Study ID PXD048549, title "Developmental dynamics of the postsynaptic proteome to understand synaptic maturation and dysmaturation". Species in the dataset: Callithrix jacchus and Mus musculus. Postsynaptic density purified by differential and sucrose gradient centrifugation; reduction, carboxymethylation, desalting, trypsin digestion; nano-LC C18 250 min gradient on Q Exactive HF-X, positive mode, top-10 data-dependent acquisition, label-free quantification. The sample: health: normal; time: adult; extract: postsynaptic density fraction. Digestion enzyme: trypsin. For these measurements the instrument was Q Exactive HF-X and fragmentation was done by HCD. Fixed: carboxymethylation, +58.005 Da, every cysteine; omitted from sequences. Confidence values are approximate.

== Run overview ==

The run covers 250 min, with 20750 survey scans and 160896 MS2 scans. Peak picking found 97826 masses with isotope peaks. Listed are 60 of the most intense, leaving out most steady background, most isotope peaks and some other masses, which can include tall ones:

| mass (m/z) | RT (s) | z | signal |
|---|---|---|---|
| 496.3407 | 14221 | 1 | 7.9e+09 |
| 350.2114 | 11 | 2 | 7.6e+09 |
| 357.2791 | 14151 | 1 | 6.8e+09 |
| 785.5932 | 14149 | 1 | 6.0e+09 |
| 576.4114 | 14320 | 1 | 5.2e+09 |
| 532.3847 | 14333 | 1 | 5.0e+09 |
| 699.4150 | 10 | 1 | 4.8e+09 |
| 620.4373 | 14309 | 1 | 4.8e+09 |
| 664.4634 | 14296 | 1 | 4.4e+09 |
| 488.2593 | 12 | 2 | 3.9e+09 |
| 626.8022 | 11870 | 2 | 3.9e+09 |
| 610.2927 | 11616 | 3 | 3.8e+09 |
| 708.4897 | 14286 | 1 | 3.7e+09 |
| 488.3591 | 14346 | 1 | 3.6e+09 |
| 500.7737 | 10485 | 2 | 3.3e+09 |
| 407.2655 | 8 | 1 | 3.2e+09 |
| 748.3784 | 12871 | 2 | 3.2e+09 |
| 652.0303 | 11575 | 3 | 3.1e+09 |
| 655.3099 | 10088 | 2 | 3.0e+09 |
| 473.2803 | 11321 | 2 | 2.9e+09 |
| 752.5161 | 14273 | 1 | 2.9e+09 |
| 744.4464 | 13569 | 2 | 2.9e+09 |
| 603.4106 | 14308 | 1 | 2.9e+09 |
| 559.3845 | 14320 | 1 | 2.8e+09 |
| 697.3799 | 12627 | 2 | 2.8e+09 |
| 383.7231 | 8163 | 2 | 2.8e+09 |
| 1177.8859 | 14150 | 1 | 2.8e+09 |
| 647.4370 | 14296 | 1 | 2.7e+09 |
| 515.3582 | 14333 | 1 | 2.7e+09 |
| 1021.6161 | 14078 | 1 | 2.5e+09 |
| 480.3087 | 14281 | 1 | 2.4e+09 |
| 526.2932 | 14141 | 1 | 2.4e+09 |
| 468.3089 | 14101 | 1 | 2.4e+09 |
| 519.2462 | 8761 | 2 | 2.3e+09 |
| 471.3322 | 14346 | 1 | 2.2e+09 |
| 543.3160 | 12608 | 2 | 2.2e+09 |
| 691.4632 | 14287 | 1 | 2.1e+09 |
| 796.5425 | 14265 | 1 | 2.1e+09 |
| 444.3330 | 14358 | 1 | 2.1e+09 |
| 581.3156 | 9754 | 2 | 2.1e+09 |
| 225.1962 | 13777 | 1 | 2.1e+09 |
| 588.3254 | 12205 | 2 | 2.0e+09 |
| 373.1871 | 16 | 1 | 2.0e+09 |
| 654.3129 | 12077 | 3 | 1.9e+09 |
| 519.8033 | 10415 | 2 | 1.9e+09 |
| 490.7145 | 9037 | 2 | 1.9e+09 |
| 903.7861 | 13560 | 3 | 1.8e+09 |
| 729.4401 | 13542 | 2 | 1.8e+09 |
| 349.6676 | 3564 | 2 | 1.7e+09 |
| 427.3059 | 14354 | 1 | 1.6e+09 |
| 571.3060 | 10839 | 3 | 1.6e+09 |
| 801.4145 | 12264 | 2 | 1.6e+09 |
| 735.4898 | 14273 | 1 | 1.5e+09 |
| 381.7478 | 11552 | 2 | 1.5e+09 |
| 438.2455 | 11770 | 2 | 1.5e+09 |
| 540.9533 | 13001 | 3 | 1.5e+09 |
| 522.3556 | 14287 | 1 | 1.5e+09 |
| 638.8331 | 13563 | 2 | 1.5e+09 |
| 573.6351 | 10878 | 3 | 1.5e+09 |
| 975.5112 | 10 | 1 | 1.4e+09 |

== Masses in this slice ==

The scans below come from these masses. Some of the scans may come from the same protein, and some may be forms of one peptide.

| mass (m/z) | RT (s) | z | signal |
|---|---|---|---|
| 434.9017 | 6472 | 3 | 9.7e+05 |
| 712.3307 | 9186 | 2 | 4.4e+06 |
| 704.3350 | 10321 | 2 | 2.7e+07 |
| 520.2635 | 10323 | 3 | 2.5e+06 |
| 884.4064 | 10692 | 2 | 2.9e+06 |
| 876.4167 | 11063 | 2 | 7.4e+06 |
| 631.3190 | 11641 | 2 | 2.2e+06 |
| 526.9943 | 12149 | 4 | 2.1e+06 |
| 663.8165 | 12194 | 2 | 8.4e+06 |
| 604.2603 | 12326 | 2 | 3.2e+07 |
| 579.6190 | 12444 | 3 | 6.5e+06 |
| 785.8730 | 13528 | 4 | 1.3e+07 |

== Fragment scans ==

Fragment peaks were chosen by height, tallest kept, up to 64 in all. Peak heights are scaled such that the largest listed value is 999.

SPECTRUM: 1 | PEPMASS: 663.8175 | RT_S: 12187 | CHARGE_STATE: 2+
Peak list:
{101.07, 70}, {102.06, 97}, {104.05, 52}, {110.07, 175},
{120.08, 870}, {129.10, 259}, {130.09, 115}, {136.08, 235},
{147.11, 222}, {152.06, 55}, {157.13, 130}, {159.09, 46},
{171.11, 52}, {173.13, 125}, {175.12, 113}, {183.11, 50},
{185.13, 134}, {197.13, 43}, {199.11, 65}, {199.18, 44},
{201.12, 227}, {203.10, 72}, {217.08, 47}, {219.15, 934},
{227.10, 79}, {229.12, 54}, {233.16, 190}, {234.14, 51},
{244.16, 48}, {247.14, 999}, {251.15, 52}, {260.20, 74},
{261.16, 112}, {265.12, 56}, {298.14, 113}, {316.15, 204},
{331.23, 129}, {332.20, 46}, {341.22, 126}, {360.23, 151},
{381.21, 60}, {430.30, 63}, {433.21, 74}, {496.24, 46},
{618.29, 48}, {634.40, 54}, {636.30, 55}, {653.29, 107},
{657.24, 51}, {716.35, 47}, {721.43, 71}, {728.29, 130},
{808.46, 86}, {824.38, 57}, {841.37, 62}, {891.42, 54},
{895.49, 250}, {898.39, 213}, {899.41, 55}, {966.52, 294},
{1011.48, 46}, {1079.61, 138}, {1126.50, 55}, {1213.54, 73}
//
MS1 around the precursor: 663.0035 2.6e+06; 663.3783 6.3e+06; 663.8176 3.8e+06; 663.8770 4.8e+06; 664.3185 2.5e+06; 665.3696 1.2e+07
Ions assigned: immonium F at 120.08 | y1-H2O at 129.10 | b2 at 201.12 | y1 at 147.11 | y8 at 898.39 | b3 at 316.15 | y6 at 728.29 | a2 at 173.13 | y1-NH3 at 130.09 | b3-H2O at 298.14 | y11 at 1213.54 | y7 at 841.37 | y3 at 381.21 | y10 at 1126.50 | y2 at 234.14 | b2-H2O at 183.11 | y9 at 1011.48 | y4 at 496.24
Best candidate: ISDLGLACDFSK
Confidence: 99%
From: Beta-adrenergic receptor kinase 1 (Grk2, Q99MK8, Mus musculus) (or a close relative)

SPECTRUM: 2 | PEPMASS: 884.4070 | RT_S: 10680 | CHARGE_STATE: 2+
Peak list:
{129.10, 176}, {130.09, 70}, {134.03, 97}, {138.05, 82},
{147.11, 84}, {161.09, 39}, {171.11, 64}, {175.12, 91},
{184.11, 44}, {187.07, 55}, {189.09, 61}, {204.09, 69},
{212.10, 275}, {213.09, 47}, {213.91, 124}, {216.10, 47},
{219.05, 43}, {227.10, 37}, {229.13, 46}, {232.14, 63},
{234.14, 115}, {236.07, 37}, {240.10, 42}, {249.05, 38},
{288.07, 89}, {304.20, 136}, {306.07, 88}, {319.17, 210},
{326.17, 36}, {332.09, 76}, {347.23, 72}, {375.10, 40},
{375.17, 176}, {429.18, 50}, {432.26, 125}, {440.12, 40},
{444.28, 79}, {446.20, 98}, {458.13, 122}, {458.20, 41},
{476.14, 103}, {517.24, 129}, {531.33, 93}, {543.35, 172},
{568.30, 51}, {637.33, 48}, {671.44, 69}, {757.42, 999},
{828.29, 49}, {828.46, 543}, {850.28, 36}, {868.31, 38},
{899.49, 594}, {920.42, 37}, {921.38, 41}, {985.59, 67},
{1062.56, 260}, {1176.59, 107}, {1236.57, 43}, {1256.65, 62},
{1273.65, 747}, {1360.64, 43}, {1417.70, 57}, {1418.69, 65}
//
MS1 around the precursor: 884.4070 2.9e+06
Ions assigned: y7 at 757.42 | y12 at 1273.65 | y9 at 899.49 | y8 at 828.46 | internal-PN at 212.10 | y10 at 1062.56 | y3 at 319.17 | internal-PNY at 375.17 | internal-PNYAA at 517.24 | y4 at 432.26 | y11 at 1176.59 | b5-H2O at 476.14 | internal-PNYA at 446.20 | y5 at 531.33 | y1 at 175.12 | internal-SCG-H2O at 288.07 | internal-SCG at 306.07 | b3-H2O at 332.09 | y2 at 232.14 | b2 at 189.09 | y14 at 1417.70 | y12++ at 637.33 | internal-PN-CO at 184.11 | internal-CG at 219.05 | a2 at 161.09 | internal-SC at 249.05 | b8 at 868.31 | internal-PE at 227.10 | internal-PEV at 326.17
Best candidate: TSCGSPNYAAPEVISGR with an M+1 precursor
Confidence: 99%
From: 5'-AMP-activated protein kinase catalytic subunit alpha-1 (Prkaa1, Q5EG47, Mus musculus) (or a close relative)

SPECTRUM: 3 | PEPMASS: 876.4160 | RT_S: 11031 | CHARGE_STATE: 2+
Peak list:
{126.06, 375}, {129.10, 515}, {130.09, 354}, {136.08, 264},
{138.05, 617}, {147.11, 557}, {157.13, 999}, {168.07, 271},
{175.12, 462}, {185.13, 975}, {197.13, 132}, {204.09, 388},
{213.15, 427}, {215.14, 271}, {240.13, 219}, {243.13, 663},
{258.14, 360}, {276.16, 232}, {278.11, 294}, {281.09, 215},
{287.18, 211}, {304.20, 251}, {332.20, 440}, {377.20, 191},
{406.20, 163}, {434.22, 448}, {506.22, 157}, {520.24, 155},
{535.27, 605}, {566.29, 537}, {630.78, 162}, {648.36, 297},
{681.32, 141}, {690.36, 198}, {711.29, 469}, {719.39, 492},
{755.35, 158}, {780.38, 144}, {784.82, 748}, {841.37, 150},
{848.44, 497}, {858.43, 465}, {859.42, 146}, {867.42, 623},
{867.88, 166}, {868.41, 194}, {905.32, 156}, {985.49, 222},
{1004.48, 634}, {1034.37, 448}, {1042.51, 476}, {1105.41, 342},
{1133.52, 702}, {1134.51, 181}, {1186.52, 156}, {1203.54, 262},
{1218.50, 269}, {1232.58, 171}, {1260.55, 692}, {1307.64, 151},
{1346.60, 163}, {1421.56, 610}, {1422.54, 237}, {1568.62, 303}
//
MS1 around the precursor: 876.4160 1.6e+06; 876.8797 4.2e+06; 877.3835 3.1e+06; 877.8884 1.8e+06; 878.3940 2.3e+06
Ions assigned: y9 at 1133.52 | b2 at 243.13 | y8 at 1004.48 | y7 at 867.42 | y4 at 566.29 | y1 at 175.12 | a2 at 215.14 | immonium Y at 136.08 | y10 at 1232.58 | b3 at 406.20 | y12++ at 755.35 | internal-EYNV at 506.22 | b10 at 1186.52 | b4 at 520.24 | y6 at 780.38 | y5 at 681.32
Best candidate: IEYNVEHSVDYVER
Confidence: 99%
From: Syntaxin-1B (Stx1b, P61264, Mus musculus)

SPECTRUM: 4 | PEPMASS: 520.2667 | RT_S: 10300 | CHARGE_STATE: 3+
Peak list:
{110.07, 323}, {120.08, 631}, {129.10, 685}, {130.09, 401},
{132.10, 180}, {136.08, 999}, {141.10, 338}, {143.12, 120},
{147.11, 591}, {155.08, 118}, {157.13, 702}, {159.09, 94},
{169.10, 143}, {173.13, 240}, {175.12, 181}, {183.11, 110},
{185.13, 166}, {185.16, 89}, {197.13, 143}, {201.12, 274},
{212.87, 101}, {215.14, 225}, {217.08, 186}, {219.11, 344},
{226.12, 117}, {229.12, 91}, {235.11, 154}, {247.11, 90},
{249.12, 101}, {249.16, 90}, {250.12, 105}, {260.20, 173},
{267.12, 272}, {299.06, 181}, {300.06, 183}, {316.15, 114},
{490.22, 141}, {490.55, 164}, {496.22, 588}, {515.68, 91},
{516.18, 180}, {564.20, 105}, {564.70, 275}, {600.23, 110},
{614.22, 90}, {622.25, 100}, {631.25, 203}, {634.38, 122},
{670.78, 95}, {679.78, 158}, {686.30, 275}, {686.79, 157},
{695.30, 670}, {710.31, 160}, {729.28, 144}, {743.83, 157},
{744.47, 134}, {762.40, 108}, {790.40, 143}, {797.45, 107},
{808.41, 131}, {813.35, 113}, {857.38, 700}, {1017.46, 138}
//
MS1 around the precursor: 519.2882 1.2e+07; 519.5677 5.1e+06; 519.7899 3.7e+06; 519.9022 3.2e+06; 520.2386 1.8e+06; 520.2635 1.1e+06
Ions assigned: y1-H2O at 129.10 | y1 at 147.11 | y1-NH3 at 130.09 | immonium H at 110.07 | b2 at 201.12 | a2 at 173.13 | y9 at 1017.46 | b2-H2O at 183.11
Best candidate: LSEVITDTGVVCHK
Confidence: 60%
Competing matches: EVQSNMVHRSMLK (confidence 10%)
From: Ras GTPase-activating protein 3 (Rasa3, Q60790, Mus musculus), if the peptide is right

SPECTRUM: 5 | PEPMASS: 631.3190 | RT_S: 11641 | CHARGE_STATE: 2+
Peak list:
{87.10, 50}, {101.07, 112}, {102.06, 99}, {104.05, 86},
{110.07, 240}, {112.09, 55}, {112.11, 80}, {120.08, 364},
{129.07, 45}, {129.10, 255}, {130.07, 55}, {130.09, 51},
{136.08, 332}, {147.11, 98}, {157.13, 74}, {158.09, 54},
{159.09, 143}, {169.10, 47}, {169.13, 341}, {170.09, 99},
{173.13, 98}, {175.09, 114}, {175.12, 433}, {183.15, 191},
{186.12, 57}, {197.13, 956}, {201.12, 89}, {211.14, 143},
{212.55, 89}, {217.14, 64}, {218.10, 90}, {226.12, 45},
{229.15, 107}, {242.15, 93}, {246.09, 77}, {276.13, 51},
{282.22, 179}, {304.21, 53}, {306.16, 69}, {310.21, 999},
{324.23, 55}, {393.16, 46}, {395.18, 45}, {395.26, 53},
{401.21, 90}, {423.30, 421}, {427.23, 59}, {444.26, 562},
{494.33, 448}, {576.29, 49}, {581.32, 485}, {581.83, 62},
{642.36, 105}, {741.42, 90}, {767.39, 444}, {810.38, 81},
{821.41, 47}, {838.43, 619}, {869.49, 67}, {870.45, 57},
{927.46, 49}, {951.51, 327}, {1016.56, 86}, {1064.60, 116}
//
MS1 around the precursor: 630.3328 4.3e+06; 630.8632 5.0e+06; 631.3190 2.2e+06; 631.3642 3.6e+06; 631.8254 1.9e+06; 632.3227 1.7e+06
Ions assigned: y1 at 175.12 | immonium F at 120.08 | immonium Q at 101.07 | y5 at 642.36 | immonium E at 102.06 | a2 at 218.10 | y3 at 401.21 | y6 at 741.42 | immonium M at 104.05 | y8 at 1016.56 | b2 at 246.09 | y7 at 869.49 | immonium R-NH3 at 112.09 | y1-NH3 at 158.09 | b3 at 393.16
Best candidate: NMFQVIQPER
Confidence: 90%
From: Ras GTPase-activating protein 3 (Rasa3, Q60790, Mus musculus)

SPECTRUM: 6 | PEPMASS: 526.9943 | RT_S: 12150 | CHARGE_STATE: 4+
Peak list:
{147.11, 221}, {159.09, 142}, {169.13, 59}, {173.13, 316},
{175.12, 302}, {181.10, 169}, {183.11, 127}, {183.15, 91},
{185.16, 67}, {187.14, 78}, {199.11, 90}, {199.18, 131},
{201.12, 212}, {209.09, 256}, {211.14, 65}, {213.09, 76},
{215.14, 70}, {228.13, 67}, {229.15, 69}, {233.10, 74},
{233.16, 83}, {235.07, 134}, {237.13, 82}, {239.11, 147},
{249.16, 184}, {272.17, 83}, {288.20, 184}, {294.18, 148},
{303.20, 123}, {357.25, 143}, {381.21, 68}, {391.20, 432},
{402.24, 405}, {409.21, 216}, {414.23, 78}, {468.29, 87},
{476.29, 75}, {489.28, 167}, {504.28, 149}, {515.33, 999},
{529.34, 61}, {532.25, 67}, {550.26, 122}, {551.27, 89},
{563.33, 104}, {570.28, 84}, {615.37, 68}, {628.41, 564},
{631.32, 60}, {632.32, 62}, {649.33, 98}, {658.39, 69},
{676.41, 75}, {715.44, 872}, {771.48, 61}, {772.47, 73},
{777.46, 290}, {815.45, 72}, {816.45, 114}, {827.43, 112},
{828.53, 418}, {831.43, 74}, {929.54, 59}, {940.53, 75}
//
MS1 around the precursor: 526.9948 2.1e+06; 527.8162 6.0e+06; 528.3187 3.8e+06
Ions assigned: y1 at 147.11 | y4 at 489.28 | immonium W at 159.09 | a2 at 235.07 | y3 at 303.20 | y7 at 831.43 | y2-NH3 at 229.15
Best candidate: TCVHTFFDHQDQVWGVK
Confidence: 90%
From: Superkiller complex protein 8 (SKIC8, A0A5F4WF02)
Likely co-fragmented peptide: EPLSLINLR/2 at m/z 527.82, with y1 at 175.12 | y2 at 288.20 | y3 at 402.24 | y4 at 515.33 | y5 at 628.41 | y6 at 715.44 | y7 at 828.53

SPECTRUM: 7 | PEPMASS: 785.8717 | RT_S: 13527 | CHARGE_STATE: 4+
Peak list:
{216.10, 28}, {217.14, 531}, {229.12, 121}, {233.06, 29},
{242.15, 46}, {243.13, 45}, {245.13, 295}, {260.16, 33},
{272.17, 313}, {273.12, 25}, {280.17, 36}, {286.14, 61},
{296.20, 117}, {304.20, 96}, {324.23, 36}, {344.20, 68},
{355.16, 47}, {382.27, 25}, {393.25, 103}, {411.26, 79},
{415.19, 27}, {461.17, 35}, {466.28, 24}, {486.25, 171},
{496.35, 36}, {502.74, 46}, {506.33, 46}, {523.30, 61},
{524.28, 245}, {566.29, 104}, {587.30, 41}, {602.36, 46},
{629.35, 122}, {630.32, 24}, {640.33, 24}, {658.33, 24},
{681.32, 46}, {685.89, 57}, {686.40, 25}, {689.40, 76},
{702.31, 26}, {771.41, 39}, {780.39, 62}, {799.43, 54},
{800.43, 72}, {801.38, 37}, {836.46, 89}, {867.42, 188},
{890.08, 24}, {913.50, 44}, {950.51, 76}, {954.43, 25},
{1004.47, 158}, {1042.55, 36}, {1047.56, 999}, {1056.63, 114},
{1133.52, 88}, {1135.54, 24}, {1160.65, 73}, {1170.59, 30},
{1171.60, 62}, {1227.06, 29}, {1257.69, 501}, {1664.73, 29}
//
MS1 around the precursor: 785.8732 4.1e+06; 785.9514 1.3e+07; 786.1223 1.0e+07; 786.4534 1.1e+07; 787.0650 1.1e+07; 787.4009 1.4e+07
Against scan 3, this peptide measures about 1388.64 Da heavier. Recurring here: scan 3's y4, y5, y6, y7, y8 and y9.
Ions assigned: a2 at 217.14 | b2 at 245.13 | y7 at 867.42 | y8 at 1004.47 | y4 at 566.29 | y9 at 1133.52 | b3 at 344.20 | y6 at 780.39 | y5 at 681.32 | y8++ at 502.74 | internal-SQG at 273.12 | y22+++ at 890.08
Best candidate: MLVESQGEMIDRIEYNVEHSVDYVER
Confidence: 90%
From: Syntaxin-1B (Stx1b, P61264, Mus musculus)

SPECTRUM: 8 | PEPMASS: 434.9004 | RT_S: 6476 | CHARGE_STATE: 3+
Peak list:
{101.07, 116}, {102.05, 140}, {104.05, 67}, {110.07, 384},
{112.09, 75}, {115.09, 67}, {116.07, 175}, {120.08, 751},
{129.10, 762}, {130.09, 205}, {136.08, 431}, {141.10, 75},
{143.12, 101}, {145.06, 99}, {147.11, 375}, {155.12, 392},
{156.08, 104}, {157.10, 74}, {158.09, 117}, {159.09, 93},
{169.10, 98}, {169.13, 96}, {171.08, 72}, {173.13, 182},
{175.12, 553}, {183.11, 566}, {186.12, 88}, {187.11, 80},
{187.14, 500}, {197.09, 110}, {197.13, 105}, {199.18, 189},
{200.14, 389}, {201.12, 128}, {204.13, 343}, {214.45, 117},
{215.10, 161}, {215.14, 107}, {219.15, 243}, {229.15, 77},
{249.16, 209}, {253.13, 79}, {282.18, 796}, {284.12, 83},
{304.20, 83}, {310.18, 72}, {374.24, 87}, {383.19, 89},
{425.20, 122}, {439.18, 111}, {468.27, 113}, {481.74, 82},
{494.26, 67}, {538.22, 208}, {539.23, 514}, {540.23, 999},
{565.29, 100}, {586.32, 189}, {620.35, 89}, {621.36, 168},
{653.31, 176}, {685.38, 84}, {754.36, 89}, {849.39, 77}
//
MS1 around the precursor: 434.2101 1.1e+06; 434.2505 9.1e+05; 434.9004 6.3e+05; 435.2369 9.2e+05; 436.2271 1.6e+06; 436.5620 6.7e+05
Ions assigned: y1 at 175.12 | a2 at 200.14 | immonium H at 110.07 | y10-NH3++ at 586.32 | immonium E at 102.05 | y7++ at 425.20 | y1-NH3 at 158.09 | y4 at 468.27 | y8++ at 481.74 | y7 at 849.39 | immonium R-NH3 at 112.09
Best candidate: NILLDEHGHVR
Confidence: 35%
Competing matches: ALRGVSFFDYK (confidence 30%)
From: Beta-adrenergic receptor kinase 1 (Grk2, Q99MK8, Mus musculus), if the peptide is right

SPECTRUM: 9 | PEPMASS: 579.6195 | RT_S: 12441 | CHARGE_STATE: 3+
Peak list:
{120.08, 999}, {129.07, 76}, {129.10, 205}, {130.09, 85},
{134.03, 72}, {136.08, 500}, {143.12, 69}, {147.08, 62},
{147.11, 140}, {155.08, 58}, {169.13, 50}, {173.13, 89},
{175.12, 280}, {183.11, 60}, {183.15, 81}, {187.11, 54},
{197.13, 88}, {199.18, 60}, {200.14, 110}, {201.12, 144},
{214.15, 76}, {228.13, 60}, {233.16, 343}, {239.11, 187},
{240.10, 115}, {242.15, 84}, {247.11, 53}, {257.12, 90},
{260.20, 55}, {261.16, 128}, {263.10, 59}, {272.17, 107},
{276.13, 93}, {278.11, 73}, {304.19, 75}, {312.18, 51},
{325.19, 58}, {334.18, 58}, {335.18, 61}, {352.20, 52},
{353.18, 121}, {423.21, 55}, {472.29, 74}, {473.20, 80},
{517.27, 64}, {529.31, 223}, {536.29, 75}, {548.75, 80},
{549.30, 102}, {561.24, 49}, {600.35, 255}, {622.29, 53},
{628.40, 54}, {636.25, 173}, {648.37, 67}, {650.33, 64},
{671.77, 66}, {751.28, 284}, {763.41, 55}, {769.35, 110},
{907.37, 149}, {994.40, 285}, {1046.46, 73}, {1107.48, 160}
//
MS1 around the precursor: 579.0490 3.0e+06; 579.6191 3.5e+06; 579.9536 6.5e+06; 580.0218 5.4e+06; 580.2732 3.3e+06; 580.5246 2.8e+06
Ions assigned: immonium F at 120.08 | immonium Y at 136.08 | a2 at 233.16 | y8 at 994.40 | y5 at 751.28 | y1 at 175.12 | y4 at 636.25 | y9 at 1107.48 | y7 at 907.37 | internal-LS at 201.12 | b2 at 261.16 | internal-FQ at 276.13 | internal-QQ at 257.12 | internal-LS-CO at 173.13 | internal-QI at 242.15 | y3 at 473.20 | internal-QI-CO at 214.15 | b4 at 517.27 | internal-LS-H2O at 183.11 | y2 at 312.18
Best candidate: LFQQILSGVDYCHR
Confidence: 99%
From: 5'-AMP-activated protein kinase catalytic subunit alpha-1 (Prkaa1, Q5EG47, Mus musculus)

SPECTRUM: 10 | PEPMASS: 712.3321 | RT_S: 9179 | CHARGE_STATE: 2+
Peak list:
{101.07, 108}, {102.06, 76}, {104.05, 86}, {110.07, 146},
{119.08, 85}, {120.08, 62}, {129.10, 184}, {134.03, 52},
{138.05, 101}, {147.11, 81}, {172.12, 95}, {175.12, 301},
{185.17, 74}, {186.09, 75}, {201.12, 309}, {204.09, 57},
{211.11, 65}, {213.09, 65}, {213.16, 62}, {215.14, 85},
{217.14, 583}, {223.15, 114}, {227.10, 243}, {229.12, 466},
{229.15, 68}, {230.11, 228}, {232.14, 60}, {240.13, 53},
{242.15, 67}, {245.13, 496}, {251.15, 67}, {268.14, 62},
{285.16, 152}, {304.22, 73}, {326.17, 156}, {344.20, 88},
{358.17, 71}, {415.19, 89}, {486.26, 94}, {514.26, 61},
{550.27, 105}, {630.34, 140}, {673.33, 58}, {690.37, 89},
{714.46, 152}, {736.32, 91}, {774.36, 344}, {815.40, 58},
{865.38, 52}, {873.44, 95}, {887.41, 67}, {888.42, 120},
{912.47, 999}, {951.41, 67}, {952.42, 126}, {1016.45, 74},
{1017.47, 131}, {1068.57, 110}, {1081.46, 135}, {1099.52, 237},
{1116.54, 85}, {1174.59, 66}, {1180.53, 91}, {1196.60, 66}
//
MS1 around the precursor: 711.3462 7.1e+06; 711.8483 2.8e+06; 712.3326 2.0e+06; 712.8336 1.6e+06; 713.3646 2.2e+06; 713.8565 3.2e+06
Ions assigned: a2 at 217.14 | b2 at 245.13 | y1 at 175.12 | immonium Q at 101.07 | y4 at 550.27 | y4-CH4SO at 486.26 | y6 at 736.32 | b3 at 344.20 | immonium M at 104.05 | immonium E at 102.06 | y9-CH4SO at 1016.45 | y8 at 951.41 | y8-CH4SO at 887.41
Best candidate: MLVESQGEM[+15.9949]IDR
Confidence: 99%
From: Syntaxin-1B (Stx1b, P61264, Mus musculus) (or a close relative)

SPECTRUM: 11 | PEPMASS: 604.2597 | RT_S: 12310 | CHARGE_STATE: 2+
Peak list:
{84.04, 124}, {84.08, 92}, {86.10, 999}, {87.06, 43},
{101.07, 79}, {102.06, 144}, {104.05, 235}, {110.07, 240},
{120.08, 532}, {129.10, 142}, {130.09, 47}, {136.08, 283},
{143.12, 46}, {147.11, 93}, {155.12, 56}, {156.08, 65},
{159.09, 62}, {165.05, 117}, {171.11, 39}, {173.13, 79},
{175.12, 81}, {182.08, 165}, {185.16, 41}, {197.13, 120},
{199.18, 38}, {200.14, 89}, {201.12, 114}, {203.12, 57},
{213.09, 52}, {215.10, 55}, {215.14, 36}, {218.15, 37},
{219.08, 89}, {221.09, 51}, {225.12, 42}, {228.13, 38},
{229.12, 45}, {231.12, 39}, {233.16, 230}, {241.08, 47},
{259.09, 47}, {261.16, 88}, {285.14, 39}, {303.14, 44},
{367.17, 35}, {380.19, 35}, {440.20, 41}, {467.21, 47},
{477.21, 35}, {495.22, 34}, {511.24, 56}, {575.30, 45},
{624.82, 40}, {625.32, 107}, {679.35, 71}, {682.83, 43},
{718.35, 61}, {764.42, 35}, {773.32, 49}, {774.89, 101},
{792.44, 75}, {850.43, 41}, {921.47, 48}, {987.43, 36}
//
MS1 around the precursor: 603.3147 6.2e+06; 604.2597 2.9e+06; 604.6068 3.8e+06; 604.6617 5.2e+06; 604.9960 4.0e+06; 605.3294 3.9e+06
Ions assigned: immonium L/I at 86.10 | immonium F at 120.08 | immonium H at 110.07 | immonium M at 104.05 | a1 at 102.06 | immonium E-H2O at 84.04 | y2 at 221.09 | b6 at 773.32 | b2-H2O at 225.12 | a2 at 215.14 | b8 at 987.43 | b4-H2O at 477.21 | b3 at 380.19 | b4 at 495.22
Best candidate: ELHDMFVDMA
Confidence: 30%
From: Syntaxin-1B (Stx1b, P61264, Mus musculus), if the peptide is right

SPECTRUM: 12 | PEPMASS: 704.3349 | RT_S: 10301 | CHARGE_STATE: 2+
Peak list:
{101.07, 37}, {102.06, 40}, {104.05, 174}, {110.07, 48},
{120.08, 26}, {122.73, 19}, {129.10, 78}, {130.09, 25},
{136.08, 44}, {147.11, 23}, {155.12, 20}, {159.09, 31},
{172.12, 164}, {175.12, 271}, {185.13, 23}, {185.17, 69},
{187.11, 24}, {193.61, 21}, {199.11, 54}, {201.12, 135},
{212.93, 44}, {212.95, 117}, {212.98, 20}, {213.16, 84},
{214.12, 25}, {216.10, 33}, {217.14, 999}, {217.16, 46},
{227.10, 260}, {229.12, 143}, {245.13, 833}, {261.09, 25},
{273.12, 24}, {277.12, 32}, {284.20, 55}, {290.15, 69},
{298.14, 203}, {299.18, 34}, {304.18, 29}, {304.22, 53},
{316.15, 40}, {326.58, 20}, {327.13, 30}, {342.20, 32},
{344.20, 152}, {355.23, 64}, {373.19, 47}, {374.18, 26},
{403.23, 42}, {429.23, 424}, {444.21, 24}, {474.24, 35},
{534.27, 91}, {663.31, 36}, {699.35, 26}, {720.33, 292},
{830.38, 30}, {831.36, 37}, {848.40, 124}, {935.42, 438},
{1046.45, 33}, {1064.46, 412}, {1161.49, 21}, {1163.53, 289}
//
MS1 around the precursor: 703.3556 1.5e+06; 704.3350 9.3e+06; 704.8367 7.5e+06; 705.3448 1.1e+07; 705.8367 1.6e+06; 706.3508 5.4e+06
Compared with scan 10, this peptide measures about 15.99 Da lighter. The peaks in common include scan 10's b2, b3 and y1. Moved by the same mass: scan 10's y4 to 534.27, y6 to 720.33, y8 to 935.42.
Ions assigned: a2 at 217.14 | b2 at 245.13 | y8 at 935.42 | internal-LVES at 429.23 | y9 at 1064.46 | y6 at 720.33 | y10 at 1163.53 | y1 at 175.12 | internal-VES-H2O at 298.14 | immonium M at 104.05 | b3 at 344.20 | internal-VE at 229.12 | internal-VE-CO at 201.12 | y4 at 534.27 | internal-LV at 213.16 | y2 at 290.15 | internal-LV-CO at 185.17 | y3 at 403.23 | internal-VES at 316.15 | immonium E at 102.06 | immonium Q at 101.07 | y7-NH3 at 831.36 | y5 at 663.31 | y9-H2O at 1046.45 | internal-SQ at 216.10 | internal-LVE at 342.20 | y7-H2O at 830.38 | internal-EMI at 374.18 | internal-EM at 261.09 | internal-VESQ at 444.21 | y2-NH3 at 273.12
Best candidate: MLVESQGEMIDR
Confidence: 99%
From: Syntaxin-1B (Stx1b, P61264, Mus musculus) (or a close relative)

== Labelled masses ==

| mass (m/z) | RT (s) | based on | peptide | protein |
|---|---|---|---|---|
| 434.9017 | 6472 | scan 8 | NILLDEHGHVR (only a guess) | Grk2, if the peptide is right |
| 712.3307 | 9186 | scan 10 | MLVESQGEM[+15.9949]IDR | Stx1b (or a close relative) |
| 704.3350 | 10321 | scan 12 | MLVESQGEMIDR | Stx1b (or a close relative) |
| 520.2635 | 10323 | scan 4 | LSEVITDTGVVCHK (uncertain) | Rasa3, if the peptide is right |
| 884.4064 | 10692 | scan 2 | TSCGSPNYAAPEVISGR with an M+1 precursor | Prkaa1 (or a close relative) |
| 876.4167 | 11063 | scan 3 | IEYNVEHSVDYVER | Stx1b |
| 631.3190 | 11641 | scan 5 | NMFQVIQPER | Rasa3 |
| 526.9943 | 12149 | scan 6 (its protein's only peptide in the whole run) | TCVHTFFDHQDQVWGVK | SKIC8 (rests on one peptide) |
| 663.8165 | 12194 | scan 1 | ISDLGLACDFSK | Grk2 (or a close relative) |
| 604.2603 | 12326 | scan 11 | ELHDMFVDMA (only a guess) | Stx1b, if the peptide is right |
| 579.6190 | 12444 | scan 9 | LFQQILSGVDYCHR | Prkaa1 |
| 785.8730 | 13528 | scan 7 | MLVESQGEMIDRIEYNVEHSVDYVER | Stx1b |

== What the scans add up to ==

- Scans 2 and 9: 2 peptides of 5'-AMP-activated protein kinase catalytic subunit alpha-1 (Prkaa1, Q5EG47, Mus musculus). These scans cover residues 130-143 and 183-199 of its 559 residues. 1 of the peptides could also come from a close relative.
- Scans 3, 7, 10 and 12: 3 peptides of Syntaxin-1B (Stx1b, P61264, Mus musculus). These scans cover residues 220-245 of its 288 residues. 1 of the peptides could also come from a close relative. Scan 11 may belong here too.